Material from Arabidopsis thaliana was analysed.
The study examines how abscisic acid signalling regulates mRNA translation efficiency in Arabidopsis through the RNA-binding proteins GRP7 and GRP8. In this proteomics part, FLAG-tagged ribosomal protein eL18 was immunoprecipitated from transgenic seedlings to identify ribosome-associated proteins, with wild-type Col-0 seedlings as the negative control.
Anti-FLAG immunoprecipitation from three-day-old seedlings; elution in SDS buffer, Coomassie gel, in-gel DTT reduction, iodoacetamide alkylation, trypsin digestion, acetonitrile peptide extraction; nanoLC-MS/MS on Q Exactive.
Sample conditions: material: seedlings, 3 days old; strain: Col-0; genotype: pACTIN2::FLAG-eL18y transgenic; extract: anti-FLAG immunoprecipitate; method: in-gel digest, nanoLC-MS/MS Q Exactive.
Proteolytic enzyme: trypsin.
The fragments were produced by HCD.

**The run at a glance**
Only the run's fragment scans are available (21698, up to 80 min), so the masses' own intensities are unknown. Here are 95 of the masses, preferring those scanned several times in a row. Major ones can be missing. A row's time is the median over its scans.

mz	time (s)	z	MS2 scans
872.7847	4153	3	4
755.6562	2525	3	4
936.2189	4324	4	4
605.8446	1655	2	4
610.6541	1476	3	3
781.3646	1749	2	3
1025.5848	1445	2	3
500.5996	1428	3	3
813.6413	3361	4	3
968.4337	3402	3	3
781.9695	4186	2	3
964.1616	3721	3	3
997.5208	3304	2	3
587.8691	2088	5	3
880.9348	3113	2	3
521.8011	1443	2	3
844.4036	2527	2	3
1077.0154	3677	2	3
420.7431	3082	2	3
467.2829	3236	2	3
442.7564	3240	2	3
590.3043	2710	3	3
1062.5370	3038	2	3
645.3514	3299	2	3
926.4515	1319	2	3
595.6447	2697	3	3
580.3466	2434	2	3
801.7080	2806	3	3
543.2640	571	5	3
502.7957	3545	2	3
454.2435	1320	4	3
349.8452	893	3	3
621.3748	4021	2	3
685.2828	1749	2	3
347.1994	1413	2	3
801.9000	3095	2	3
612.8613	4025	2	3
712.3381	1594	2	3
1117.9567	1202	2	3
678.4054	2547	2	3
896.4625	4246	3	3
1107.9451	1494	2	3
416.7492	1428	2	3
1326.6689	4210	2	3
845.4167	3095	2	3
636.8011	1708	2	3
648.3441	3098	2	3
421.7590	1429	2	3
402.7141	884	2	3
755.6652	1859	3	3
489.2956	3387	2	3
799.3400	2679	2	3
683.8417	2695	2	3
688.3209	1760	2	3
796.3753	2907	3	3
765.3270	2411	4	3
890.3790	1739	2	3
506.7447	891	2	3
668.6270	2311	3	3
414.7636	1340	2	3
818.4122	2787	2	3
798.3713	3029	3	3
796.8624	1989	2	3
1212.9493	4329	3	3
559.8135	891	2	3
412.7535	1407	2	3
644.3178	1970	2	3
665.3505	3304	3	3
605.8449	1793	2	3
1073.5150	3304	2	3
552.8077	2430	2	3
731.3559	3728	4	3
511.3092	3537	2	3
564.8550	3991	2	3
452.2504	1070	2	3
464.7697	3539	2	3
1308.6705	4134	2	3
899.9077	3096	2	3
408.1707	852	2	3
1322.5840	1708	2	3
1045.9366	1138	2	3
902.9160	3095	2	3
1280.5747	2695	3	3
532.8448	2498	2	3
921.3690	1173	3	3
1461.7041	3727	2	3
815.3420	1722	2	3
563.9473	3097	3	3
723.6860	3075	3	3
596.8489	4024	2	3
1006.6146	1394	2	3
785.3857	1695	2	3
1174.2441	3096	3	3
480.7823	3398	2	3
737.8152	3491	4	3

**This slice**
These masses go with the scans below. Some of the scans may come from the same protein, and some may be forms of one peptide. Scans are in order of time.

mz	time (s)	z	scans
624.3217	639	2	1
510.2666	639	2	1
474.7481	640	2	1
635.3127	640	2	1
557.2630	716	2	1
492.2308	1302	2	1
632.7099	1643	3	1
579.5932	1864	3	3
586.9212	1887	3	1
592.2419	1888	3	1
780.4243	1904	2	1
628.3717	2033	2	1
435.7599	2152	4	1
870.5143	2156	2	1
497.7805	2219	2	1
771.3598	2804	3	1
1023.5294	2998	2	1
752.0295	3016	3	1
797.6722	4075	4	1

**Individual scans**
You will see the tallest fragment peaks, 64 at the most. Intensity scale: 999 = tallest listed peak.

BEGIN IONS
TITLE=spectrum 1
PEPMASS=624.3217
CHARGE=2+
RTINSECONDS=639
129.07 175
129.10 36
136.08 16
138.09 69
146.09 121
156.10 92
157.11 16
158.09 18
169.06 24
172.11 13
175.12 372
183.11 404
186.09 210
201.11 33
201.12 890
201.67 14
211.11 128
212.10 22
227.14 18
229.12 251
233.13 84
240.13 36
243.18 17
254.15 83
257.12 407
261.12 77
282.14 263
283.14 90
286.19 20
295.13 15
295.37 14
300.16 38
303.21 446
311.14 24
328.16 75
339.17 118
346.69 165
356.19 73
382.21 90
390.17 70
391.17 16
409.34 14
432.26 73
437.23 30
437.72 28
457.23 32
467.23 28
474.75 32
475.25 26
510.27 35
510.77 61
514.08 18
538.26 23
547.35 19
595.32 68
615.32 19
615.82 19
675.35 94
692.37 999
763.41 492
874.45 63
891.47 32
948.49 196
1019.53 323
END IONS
Assigned peaks:
ion	m/z
y1	175.12
y2	303.21
y3	432.26
y4	595.32
y5	692.37
y5 2+	346.69
y6	763.41
y6 2+	382.21
y7	891.47
y8	948.49
y8 2+	474.75
y9	1019.53
y9 2+	510.27
b2	229.12
b3	300.16
y1-H2O	157.11
y1-NH3	158.09
y2-NH3	286.19
y5-NH3	675.35
y7-NH3	874.45
y7-H2O 2+	437.23
y7-NH3 2+	437.72
b2-H2O	211.11
b3-H2O	282.14
b4-H2O	339.17
b5-H2O	467.23
b6-H2O	538.26
a2	201.12
parent-H2O 2+	615.32
int. AG	129.07
int. GQ	186.09
int. PY-CO	233.13
int. AGQ	257.12
int. PY	261.12
int. AGQA	328.16
int. VAGQ	356.19
int. PYE	390.17
imm. Y	136.08
parent-H2O 2+ isotope	615.82
Match: EVAGQAPYEKR [99%]
Protein: Large ribosomal subunit protein eL36x (RPL36C, Q9LZ57) (or a close relative)

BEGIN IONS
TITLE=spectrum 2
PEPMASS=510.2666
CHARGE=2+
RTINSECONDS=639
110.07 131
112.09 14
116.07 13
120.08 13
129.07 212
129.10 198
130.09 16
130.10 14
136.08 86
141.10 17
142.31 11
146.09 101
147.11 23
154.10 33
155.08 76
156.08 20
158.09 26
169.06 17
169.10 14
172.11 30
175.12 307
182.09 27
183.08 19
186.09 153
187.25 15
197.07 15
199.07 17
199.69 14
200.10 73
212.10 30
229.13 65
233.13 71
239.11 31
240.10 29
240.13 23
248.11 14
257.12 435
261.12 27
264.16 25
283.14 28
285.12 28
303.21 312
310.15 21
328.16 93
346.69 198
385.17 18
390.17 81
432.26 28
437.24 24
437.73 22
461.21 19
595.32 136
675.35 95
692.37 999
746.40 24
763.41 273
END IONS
Relative to scan 1, this peptide measures about 228.11 Da lighter. The peaks in common include scan 1's y1, y2, y3, y4, y5, y5 2+ and y6.
Assigned peaks:
ion	m/z
y1	175.12
y2	303.21
y3	432.26
y4	595.32
y5	692.37
y5 2+	346.69
y6	763.41
b2	129.07
b3	257.12
b4	328.16
y1-NH3	158.09
y5-NH3	675.35
y7-H2O 2+	437.24
y7-NH3 2+	437.73
b3-H2O	239.11
b3-NH3	240.10
b4-H2O	310.15
a3	229.13
int. AP-CO	141.10
int. AP	169.10
int. QA-CO	172.11
int. GQ	186.09
int. QA	200.10
int. PY-CO	233.13
int. PY	261.12
int. PYE	390.17
imm. R-NH3	112.09
imm. Y	136.08
Match: AGQAPYEKR [99%]
Protein: Large ribosomal subunit protein eL36x (RPL36C, Q9LZ57) (or a close relative)

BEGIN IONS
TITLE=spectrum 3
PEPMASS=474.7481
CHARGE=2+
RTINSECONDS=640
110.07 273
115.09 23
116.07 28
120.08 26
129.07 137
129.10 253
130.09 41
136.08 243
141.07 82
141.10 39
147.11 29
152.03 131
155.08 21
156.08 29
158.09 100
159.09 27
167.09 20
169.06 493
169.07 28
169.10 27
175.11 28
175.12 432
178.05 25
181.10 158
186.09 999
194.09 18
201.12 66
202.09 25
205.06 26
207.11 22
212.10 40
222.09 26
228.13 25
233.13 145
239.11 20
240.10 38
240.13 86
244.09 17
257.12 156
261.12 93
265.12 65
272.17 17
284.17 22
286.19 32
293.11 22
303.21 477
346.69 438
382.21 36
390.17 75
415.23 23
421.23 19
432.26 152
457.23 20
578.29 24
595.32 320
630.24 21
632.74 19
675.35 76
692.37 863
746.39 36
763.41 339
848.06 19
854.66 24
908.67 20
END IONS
Compared with scan 2, the neutral mass is about 71.04 Da lighter. The peaks in common include that scan's y1, y2, y3, y4, y5, y5 2+ and y6. Shifted by that mass: that scan's b3 to 186.09 (b2 here), b4 to 257.12 (b3 here).
Assigned peaks:
ion	m/z
y1	175.12
y2	303.21
y3	432.26
y4	595.32
y5	692.37
y5 2+	346.69
y6	763.41
y6 2+	382.21
b2	186.09
b3	257.12
y2-NH3	286.19
y3-NH3	415.23
y4-NH3	578.29
y5-NH3	675.35
y6-NH3	746.39
b2-NH3	169.06
b3-H2O	239.11
b3-NH3	240.10
a2	158.09
int. AP-CO	141.10
int. AP	169.10
int. PY-CO	233.13
int. PY	261.12
int. YE-CO	265.12
int. YE	293.11
int. PYE	390.17
imm. Y	136.08
Match: GQAPYEKR [99%]
Protein: Large ribosomal subunit protein eL36x (RPL36C, Q9LZ57) (or a close relative)

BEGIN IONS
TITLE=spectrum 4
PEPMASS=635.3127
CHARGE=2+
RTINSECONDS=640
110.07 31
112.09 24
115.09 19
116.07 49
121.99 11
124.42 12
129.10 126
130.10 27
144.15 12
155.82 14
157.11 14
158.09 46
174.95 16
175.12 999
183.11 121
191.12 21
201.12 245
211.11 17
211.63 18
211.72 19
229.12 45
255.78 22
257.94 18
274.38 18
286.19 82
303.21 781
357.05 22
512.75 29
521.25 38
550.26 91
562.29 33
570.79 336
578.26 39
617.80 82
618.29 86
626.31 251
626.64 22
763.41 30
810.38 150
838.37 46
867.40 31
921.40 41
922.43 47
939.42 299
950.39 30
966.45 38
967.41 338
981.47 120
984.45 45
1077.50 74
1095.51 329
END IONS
Assigned peaks: no assignments
Match: unidentified

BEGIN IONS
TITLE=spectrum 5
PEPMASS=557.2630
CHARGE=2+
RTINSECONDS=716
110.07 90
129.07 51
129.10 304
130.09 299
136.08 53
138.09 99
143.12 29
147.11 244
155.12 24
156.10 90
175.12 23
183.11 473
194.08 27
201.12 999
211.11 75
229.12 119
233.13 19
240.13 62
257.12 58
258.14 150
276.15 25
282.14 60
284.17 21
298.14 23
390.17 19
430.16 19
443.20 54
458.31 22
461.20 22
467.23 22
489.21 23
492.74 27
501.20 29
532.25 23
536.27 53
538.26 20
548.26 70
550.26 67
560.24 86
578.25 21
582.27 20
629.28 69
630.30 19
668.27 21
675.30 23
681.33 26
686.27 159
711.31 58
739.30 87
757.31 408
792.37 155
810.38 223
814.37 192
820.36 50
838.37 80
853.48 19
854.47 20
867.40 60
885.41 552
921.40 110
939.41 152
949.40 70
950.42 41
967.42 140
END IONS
Assigned peaks: no assignments
Match: not identified

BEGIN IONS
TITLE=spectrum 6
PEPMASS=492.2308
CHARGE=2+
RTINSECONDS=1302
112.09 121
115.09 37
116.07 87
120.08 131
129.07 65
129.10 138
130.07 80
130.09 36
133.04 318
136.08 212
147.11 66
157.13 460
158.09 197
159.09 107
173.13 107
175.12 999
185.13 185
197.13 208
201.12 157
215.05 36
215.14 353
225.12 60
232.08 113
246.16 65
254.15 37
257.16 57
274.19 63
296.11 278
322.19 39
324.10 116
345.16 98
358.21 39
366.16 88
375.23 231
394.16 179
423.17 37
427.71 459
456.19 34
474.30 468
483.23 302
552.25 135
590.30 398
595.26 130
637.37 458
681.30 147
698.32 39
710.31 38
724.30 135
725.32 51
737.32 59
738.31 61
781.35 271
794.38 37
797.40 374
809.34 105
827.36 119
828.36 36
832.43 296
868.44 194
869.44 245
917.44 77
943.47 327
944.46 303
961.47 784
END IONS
Assigned peaks:
ion	m/z
y1	175.12
y2	246.16
y5	590.30
y7	832.43
b3	394.16
b6	738.31
b7	809.34
y1-NH3	158.09
a3	366.16
a6	710.31
a7	781.35
parent-H2O 2+	483.23
int. GWT	345.16
imm. R-NH3	112.09
imm. W	159.09
Match: EIEGWTAR with a sodium ion in place of a proton (+21.982 Da); the site is not settled [90%]
Protein: Small ribosomal subunit protein uS8z/uS8w (RPS15AA, P42798) (or a close relative)

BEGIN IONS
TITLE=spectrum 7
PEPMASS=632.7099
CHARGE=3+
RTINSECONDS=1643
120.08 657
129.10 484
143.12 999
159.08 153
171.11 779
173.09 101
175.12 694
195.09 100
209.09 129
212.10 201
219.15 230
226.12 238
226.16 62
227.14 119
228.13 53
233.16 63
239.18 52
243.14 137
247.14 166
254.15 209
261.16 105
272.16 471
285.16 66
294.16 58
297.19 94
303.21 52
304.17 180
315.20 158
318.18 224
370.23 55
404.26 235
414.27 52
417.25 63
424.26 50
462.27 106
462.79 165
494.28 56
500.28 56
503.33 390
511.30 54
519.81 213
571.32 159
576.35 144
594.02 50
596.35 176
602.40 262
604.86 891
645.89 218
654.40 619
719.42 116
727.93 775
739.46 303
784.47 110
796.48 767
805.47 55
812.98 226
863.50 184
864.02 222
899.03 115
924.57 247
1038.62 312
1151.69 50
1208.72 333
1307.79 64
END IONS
Assigned peaks:
ion	m/z
y1	175.12
y2	303.21
y3	404.26
y4	503.33
y5	602.40
y6	739.46
y6 2+	370.23
y7	796.48
y8	924.57
y8 2+	462.79
y9	1038.62
y9 2+	519.81
y10 2+	576.35
y11	1208.72
y11 2+	604.86
y12	1307.79
y12 2+	654.40
y13 2+	727.93
y14 2+	784.47
y15 2+	812.98
y17 2+	899.03
b2	171.11
b3	272.16
y9-NH3 2+	511.30
y11-NH3 2+	596.35
y12-NH3 2+	645.89
y13-NH3 2+	719.42
b3-H2O	254.15
b5-H2O	424.26
b6-H2O	571.32
a2	143.12
int. TG	159.08
int. AT	173.09
int. GH	195.09
int. FV-CO	219.15
int. LN	228.13
int. LF-CO	233.16
int. NK	243.14
int. FV	247.14
int. LF	261.16
int. GLN	285.16
int. GHV	294.16
int. FVG	304.17
int. GLF	318.18
int. GLFV	417.25
imm. F	120.08
Match: VATGLFVGLNKGHVVTKR [99%]
Protein: Large ribosomal subunit protein eL36x (RPL36C, Q9LZ57)

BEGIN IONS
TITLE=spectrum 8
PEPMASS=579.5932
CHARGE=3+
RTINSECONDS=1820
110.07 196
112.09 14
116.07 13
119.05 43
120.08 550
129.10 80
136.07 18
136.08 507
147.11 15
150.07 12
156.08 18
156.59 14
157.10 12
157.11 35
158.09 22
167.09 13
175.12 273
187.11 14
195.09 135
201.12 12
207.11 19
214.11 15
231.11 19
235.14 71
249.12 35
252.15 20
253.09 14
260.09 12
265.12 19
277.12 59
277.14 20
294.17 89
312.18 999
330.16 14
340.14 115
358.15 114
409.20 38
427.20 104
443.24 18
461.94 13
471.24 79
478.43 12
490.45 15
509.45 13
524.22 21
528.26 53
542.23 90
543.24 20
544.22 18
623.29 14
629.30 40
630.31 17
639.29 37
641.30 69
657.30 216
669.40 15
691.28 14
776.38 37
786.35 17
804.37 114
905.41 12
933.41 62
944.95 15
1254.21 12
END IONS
Assigned peaks:
ion	m/z
y1	175.12
y2	312.18
y2 2+	156.59
y3	427.20
y3 2+	214.11
y4	542.23
y5	641.30
b2	195.09
b3	358.15
b4	471.24
b5	528.26
b6	657.30
b7	804.37
b8	933.41
y1-H2O	157.11
y1-NH3	158.09
y2-H2O	294.17
y3-H2O	409.20
y4-H2O	524.22
y5-H2O	623.29
b3-H2O	340.14
b6-H2O	639.29
b7-H2O	786.35
a2	167.09
a3	330.16
a4	443.24
a6	629.30
a7	776.38
int. EF-CO	249.12
int. DH	253.09
int. EF	277.12
imm. H	110.07
imm. R-NH3	112.09
imm. F	120.08
imm. Y	136.08
Match: HGYIGEFEYVDDHR [99%]
Protein: Small ribosomal subunit protein uS8z/uS8w (RPS15AA, P42798) (or a close relative)

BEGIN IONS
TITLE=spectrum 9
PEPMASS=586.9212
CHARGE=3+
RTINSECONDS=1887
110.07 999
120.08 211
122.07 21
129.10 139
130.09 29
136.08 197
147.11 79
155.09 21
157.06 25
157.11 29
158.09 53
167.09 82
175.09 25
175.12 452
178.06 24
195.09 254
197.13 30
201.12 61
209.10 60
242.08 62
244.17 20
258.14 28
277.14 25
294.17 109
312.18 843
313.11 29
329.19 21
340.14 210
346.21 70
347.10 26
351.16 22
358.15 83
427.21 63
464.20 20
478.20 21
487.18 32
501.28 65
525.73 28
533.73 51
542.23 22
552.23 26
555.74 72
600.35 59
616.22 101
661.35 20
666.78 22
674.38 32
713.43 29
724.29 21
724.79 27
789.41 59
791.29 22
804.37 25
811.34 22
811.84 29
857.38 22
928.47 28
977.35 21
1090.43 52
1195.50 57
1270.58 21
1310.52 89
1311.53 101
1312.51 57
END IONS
Against scan 8, the neutral mass is about 21.98 Da heavier. Shared peaks include scan 8's b2, b3, b7, y1, y2, y3 and y4.
Assigned peaks:
ion	m/z
y1	175.12
y2	312.18
y3	427.21
y4	542.23
y13 2+	811.34
b2	195.09
b3	358.15
b7	804.37
b8 2+	478.20
b11 2+	666.78
b12 2+	724.29
y1-H2O	157.11
y1-NH3	158.09
y2-H2O	294.17
b3-H2O	340.14
a2	167.09
imm. H	110.07
imm. F	120.08
imm. Y	136.08
b12 2+ isotope	724.79
y13 2+ isotope	811.84
Match: HGYIGEFEYVDDHR + a sodium ion in place of a proton (+21.982 Da) (site open) [90%]
Protein: Small ribosomal subunit protein uS8z/uS8w (RPS15AA, P42798) (or a close relative)

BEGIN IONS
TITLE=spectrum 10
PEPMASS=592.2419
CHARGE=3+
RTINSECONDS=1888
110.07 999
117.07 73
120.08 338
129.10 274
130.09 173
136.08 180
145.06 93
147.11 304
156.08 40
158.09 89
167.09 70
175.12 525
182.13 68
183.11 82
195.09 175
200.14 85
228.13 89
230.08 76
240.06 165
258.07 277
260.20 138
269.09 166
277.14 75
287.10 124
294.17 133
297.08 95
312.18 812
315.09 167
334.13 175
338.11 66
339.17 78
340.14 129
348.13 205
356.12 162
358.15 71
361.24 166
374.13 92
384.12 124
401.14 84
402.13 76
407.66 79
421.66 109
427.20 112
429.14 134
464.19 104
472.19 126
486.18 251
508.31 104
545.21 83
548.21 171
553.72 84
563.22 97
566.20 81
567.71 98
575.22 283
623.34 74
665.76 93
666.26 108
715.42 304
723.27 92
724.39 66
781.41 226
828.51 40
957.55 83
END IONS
Compared with scan 8, this peptide measures about 37.95 Da heavier. Shared peaks include scan 8's b2, b3, y1, y2 and y3.
Assigned peaks:
ion	m/z
y1	175.12
y2	312.18
y3	427.20
b2	195.09
b3	358.15
b6 2+	348.13
b7 2+	421.66
b8 2+	486.18
b9 2+	567.71
y1-NH3	158.09
y2-H2O	294.17
b3-H2O	340.14
b11-H2O 2+	665.76
b12-H2O 2+	723.27
a2	167.09
imm. H	110.07
imm. F	120.08
imm. Y	136.08
b11-H2O 2+ isotope	666.26
Match: HGYIGEFEYVDDHR + a calcium ion in place of two protons (+37.947 Da) (site open) [90%]
Protein: Small ribosomal subunit protein uS8z/uS8w (RPS15AA, P42798) (or a close relative)

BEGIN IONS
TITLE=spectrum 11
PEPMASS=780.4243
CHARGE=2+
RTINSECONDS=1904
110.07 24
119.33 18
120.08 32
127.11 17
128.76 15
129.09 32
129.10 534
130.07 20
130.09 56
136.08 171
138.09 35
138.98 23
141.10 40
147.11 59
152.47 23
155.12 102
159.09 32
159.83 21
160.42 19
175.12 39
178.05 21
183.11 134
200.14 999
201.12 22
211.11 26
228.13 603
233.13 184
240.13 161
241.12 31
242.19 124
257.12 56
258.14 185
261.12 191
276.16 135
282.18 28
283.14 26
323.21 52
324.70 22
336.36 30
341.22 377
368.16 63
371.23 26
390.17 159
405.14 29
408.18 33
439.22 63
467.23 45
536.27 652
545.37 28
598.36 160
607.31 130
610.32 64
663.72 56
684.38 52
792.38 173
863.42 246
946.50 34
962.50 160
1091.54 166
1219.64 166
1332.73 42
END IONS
Assigned peaks:
ion	m/z
y1	147.11
y2	276.16
y3	439.22
y4	536.27
y5	607.31
y7	792.38
y8	863.42
y9	962.50
y10	1091.54
y11	1219.64
y11 2+	610.32
y12	1332.73
b2	228.13
b3	341.22
b5	598.36
y1-H2O	129.10
y1-NH3	130.09
y2-H2O	258.14
b2-NH3	211.11
b3-H2O	323.21
a2	200.14
int. PY-CO	233.13
int. IK	242.19
int. AGQ	257.12
int. PY	261.12
int. IKE	371.23
int. PYE	390.17
imm. Y	136.08
Match: NLIKEVAGQAPYEK [99%]
Protein: Large ribosomal subunit protein eL36x (RPL36C, Q9LZ57) (or a close relative)

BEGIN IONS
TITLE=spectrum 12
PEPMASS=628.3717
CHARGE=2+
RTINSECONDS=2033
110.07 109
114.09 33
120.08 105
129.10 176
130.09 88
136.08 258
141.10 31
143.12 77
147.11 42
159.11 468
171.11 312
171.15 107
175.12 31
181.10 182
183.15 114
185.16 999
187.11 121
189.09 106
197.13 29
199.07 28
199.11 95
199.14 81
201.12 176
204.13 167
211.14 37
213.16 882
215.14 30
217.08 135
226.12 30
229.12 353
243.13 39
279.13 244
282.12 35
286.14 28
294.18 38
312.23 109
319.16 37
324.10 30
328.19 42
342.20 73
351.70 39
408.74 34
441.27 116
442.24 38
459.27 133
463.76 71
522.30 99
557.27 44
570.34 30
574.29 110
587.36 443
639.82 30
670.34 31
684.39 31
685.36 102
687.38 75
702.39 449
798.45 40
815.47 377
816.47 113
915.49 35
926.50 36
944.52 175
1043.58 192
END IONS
Assigned peaks:
ion	m/z
y1	147.11
y5	587.36
y5 2+	294.18
y6	702.39
y6 2+	351.70
y7	815.47
y8	944.52
y9	1043.58
y9 2+	522.30
b2	213.16
b3	312.23
b4	441.27
y1-H2O	129.10
y1-NH3	130.09
y5-NH3	570.34
y6-NH3	685.36
y7-NH3	798.45
y8-H2O	926.50
y8-H2O 2+	463.76
a2	185.16
int. VV-CO	171.15
int. VV	199.14
int. VE-CO	201.12
int. EL-CO	215.14
int. VE	229.12
int. EL	243.13
int. VVE	328.19
int. VEL	342.20
int. LN[Deamidated]GR	442.24
Match: IVVELN[Deamidated]GRLNK [99%]
Protein: Small ribosomal subunit protein uS8z/uS8w (RPS15AA, P42798) (or a close relative)

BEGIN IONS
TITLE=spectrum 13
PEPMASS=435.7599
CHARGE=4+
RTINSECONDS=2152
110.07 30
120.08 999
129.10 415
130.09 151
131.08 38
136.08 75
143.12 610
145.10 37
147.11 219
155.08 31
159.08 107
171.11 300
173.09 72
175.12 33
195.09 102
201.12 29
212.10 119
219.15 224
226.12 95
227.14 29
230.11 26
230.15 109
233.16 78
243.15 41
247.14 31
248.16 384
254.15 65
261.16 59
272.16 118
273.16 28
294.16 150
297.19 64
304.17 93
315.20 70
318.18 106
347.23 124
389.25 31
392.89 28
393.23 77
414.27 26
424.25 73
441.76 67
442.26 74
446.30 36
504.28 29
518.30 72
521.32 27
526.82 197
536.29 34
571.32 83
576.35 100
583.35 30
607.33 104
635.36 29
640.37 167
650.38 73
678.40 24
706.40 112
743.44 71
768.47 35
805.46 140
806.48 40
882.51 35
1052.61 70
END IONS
Against scan 7, this peptide measures about 156.10 Da lighter. Shared peaks include that scan's b2 and b3. Moved by the same mass: that scan's y2 to 147.11 (y1 here), y3 to 248.16 (y2 here), y4 to 347.23 (y3 here), y5 to 446.30 (y4 here), y6 to 583.35 (y5 here).
Assigned peaks:
ion	m/z
y1	147.11
y2	248.16
y3	347.23
y4	446.30
y5	583.35
y6	640.37
y7	768.47
y8	882.51
y8 2+	441.76
y10	1052.61
y10 2+	526.82
y11 2+	576.35
b2	171.11
b3	272.16
b5	442.26
y1-H2O	129.10
y1-NH3	130.09
y2-H2O	230.15
y10-NH3 2+	518.30
b3-H2O	254.15
b5-H2O	424.25
b6-H2O	571.32
a2	143.12
a5	414.27
int. TG-CO	131.08
int. AT-CO	145.10
int. AT-H2O	155.08
int. TG	159.08
int. AT	173.09
int. GH	195.09
int. VT	201.12
int. ATG-H2O	212.10
int. FV-CO	219.15
int. ATG	230.11
int. LF-CO	233.16
int. NK	243.15
int. FV	247.14
int. LF	261.16
int. GHV	294.16
int. FVG	304.17
int. GLF	318.18
int. GHVV	393.23
imm. H	110.07
imm. F	120.08
Match: VATGLFVGLNKGHVVTK [99%]
Protein: Large ribosomal subunit protein eL36x (RPL36C, Q9LZ57)

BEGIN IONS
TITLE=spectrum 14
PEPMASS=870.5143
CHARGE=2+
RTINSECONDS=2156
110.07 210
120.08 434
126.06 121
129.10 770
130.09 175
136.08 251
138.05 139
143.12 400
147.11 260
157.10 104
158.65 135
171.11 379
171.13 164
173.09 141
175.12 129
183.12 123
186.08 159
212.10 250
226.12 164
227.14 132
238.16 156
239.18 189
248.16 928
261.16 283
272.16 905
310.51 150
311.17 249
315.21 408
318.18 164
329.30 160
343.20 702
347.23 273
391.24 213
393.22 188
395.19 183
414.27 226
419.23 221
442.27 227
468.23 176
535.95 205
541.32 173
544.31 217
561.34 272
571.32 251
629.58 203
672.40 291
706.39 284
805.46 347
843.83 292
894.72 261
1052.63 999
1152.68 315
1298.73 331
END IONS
The same neutral mass as scan 13, at another charge and at about the same time. Recurring here: scan 13's b2, b3, b5, y1, y2, y3 and y10.
Assigned peaks:
ion	m/z
y1	147.11
y2	248.16
y3	347.23
y10	1052.63
b2	171.11
b3	272.16
b5	442.27
y1-H2O	129.10
y1-NH3	130.09
b4-H2O	311.17
b6-H2O	571.32
a2	143.12
a5	414.27
int. GLF	318.18
int. ATGL	343.20
int. GHVV	393.22
imm. H	110.07
imm. F	120.08
Match: VATGLFVGLNKGHVVTK [90%]
Protein: Large ribosomal subunit protein eL36x (RPL36C, Q9LZ57)

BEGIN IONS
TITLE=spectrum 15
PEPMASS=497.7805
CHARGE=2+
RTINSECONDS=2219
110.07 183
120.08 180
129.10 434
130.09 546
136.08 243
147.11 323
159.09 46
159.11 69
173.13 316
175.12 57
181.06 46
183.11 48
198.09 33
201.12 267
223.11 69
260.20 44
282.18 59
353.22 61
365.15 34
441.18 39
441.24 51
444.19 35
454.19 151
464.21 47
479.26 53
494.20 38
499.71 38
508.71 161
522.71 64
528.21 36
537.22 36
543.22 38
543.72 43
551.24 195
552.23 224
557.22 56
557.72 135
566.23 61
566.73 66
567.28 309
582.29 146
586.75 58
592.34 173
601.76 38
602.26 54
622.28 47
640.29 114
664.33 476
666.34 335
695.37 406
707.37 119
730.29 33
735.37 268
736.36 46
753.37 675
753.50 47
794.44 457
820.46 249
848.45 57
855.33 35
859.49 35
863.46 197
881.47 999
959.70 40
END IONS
Assigned peaks:
ion	m/z
y1	147.11
y2	260.20
y5	582.29
y6	695.37
y7	794.44
y8	881.47
y8 2+	441.24
b2	201.12
b6	664.33
b7	735.37
b8	848.45
y1-H2O	129.10
y1-NH3	130.09
y8-H2O	863.46
b2-H2O	183.11
b3-H2O	282.18
a2	173.13
a7	707.37
a8	820.46
int. VLND[Cation:Na]	464.21
Match: ISVLNDALK, carrying a sodium ion in place of a proton (+21.982 Da) at an undetermined site [90%]
Protein: Small ribosomal subunit protein uS8z/uS8w (RPS15AA, P42798)

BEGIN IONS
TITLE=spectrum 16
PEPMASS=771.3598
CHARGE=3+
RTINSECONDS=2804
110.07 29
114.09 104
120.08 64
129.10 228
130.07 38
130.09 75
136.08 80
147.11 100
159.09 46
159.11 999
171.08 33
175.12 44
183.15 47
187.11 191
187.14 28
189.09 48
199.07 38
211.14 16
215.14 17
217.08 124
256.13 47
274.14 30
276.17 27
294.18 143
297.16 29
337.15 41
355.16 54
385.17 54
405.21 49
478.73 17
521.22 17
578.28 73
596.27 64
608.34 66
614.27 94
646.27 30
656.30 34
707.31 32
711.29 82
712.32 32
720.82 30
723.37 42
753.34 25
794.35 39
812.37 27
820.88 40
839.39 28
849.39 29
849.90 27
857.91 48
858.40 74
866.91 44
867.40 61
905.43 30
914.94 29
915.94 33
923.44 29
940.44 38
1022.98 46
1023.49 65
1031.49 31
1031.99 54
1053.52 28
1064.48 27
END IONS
Assigned peaks:
ion	m/z
y1	147.11
y2	294.18
y5	608.34
b2	187.11
b3	274.14
b11 2+	646.27
y1-H2O	129.10
y1-NH3	130.09
y2-H2O	276.17
y3-H2O	405.21
b3-H2O	256.13
b4-H2O	385.17
a2	159.11
int. LP-CO	183.15
int. SE-CO	189.09
int. SE-H2O	199.07
int. LP	211.14
int. SE	217.08
imm. H	110.07
imm. F	120.08
imm. W	159.09
Match: SVSELPIM[Oxidation]HQDWLNGKEFK plus a calcium ion in place of two protons (+37.947 Da), site not determined [40%]

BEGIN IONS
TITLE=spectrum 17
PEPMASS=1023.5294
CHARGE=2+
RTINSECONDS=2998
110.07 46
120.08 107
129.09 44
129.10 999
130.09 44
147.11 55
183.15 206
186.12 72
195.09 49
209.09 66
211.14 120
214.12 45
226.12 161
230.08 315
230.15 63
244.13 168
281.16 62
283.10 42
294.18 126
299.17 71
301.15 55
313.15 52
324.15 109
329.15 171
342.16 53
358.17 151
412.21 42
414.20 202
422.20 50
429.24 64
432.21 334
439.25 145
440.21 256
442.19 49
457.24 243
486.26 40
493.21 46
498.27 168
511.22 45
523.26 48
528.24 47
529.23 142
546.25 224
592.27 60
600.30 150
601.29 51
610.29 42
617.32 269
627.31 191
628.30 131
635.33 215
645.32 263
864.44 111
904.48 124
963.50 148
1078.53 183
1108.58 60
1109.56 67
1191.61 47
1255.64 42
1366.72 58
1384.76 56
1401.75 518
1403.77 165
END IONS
Assigned peaks:
ion	m/z
y1	147.11
y2	294.18
y4	498.27
y5	635.33
y7	864.44
y8	963.50
y9	1078.53
y10	1191.61
y12	1401.75
b4	432.21
b5	546.25
b6	645.32
y1-H2O	129.10
y1-NH3	130.09
b3-H2O	299.17
b4-H2O	414.20
b5-H2O	528.24
b5-NH3	529.23
b6-H2O	627.31
a6	617.32
int. DNV	329.15
int. HGF	342.16
int. KDN	358.17
int. PLID	439.25
int. KDNV	457.24
imm. H	110.07
imm. F	120.08
Match: STKDNVPLIDVTQHGFFK [90%]
Protein: Large ribosomal subunit protein uL15x (RPL27AC, P49637)

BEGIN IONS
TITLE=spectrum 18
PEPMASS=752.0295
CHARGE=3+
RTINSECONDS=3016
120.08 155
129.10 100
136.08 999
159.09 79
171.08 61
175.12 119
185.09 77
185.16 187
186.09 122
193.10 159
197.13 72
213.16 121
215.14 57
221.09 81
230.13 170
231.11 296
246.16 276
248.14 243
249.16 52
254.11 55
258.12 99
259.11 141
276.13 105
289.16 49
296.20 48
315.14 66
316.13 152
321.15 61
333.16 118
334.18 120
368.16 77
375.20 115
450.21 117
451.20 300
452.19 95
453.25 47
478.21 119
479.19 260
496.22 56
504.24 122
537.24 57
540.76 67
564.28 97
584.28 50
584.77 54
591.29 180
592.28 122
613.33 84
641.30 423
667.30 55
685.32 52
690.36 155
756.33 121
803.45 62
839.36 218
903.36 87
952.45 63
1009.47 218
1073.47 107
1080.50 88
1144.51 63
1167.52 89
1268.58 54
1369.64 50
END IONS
Assigned peaks:
ion	m/z
y1	175.12
y2	246.16
y3	375.20
y4	504.24
y5	641.30
y5 2+	321.15
y6	756.33
y7	903.36
y9	1073.47
y9 2+	537.24
y10	1144.51
b2	276.13
b3	333.16
y7-CH4SO	839.36
y8-CH4SO	952.45
y9-CH4SO	1009.47
y10-CH4SO	1080.50
y12-CH4SO	1268.58
b2-H2O	258.12
b2-NH3	259.11
b3-H2O	315.14
b3-NH3	316.13
b4-H2O	478.21
b4-NH3	479.19
b5-H2O	591.29
b5-NH3	592.28
b6-H2O	690.36
b7-H2O	803.45
a2	248.14
int. IV-CO	185.16
int. GY-CO	193.10
int. LT-H2O	197.13
int. IV	213.16
int. LT	215.14
int. GY	221.09
int. GYI	334.18
int. FGY	368.16
imm. F	120.08
imm. Y	136.08
Match: QFGYIVLTTSAGIM[Oxidation]DHEEAR [99%]
Protein: Small ribosomal subunit protein uS8z/uS8w (RPS15AA, P42798) (or a close relative)

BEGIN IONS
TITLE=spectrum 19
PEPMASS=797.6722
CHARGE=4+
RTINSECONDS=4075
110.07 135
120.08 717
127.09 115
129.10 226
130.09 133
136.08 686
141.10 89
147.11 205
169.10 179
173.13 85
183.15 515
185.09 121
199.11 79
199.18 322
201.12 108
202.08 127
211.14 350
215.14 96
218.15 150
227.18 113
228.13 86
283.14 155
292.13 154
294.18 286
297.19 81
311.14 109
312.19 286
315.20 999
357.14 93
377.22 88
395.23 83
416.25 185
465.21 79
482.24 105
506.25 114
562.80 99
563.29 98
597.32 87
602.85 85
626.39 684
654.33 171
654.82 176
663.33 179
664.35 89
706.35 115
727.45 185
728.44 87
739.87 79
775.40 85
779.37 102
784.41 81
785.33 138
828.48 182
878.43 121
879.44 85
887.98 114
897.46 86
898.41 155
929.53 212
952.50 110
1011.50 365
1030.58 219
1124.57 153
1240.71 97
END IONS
Assigned peaks:
ion	m/z
y1	147.11
y2	218.15
y3	315.20
y4	416.25
y6	626.39
y8	828.48
y9	929.53
y10	1030.58
y12	1240.71
b2	227.18
b10	897.46
b11	1011.50
b11 2+	506.25
b12 2+	562.80
b14 2+	663.33
y1-H2O	129.10
y1-NH3	130.09
y2-NH3	201.12
y3-H2O	297.19
b10-H2O	879.44
b14-H2O 2+	654.33
b14-NH3 2+	654.82
b16-NH3 2+	739.87
a2	199.18
int. AP-CO	141.10
int. AP	169.10
int. PL-CO	183.15
int. TP	199.11
int. NS	202.08
int. PL	211.14
int. LT	215.14
int. NL	228.13
int. YF-CO	283.14
int. GAY	292.13
int. PLT-H2O	294.18
int. YF	311.14
int. PLT	312.19
imm. H	110.07
imm. F	120.08
imm. Y	136.08
Match: IIGFHGSAGGNLNSLGAYFAPLTTTTPLTPAK [90%]
Protein: PYK10-binding protein 1 (PBP1, O04314)

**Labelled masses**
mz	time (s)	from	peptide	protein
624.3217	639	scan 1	EVAGQAPYEKR	RPL36C (or a close relative)
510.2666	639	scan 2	AGQAPYEKR	RPL36C (or a close relative)
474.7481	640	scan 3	GQAPYEKR	RPL36C (or a close relative)
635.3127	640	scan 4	unknown	-
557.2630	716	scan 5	unknown	-
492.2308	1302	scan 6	EIEGWTAR, carrying a sodium ion in place of a proton (+21.982 Da) at an undetermined site	RPS15AA (or a close relative)
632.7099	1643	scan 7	VATGLFVGLNKGHVVTKR	RPL36C
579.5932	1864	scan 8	HGYIGEFEYVDDHR	RPS15AA (or a close relative)
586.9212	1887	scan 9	HGYIGEFEYVDDHR with a sodium ion in place of a proton (+21.982 Da); the site is not settled	RPS15AA (or a close relative)
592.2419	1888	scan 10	HGYIGEFEYVDDHR + a calcium ion in place of two protons (+37.947 Da) (site open)	RPS15AA (or a close relative)
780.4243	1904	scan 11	NLIKEVAGQAPYEK	RPL36C (or a close relative)
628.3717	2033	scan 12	IVVELN[Deamidated]GRLNK	RPS15AA (or a close relative)
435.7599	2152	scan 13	VATGLFVGLNKGHVVTK	RPL36C
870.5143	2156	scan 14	VATGLFVGLNKGHVVTK	RPL36C
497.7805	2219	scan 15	ISVLNDALK + a sodium ion in place of a proton (+21.982 Da) (site open)	RPS15AA
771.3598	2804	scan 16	SVSELPIM[Oxidation]HQDWLNGKEFK with a calcium ion in place of two protons (+37.947 Da); the site is not settled (only a guess)	-
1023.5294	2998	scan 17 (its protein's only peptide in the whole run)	STKDNVPLIDVTQHGFFK	RPL27AC (rests on one peptide)
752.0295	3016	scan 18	QFGYIVLTTSAGIM[Oxidation]DHEEAR	RPS15AA (or a close relative)
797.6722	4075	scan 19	IIGFHGSAGGNLNSLGAYFAPLTTTTPLTPAK	PBP1

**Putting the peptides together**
- Scans 1, 2, 3, 7, 11, 13 and 14: 6 peptides of Large ribosomal subunit protein eL36x (RPL36C, Q9LZ57). These scans cover residues 2-19 and 41-55 of its 108 residues. 4 of the peptides could also come from a close relative.
- Scans 6, 8, 9, 10, 12, 15 and 18: 5 peptides of Small ribosomal subunit protein uS8z/uS8w (RPS15AA, P42798). These scans cover residues 4-12, 44-57, 61-71, 85-92 and 98-117 of its 130 residues. 4 of the peptides could also come from a close relative.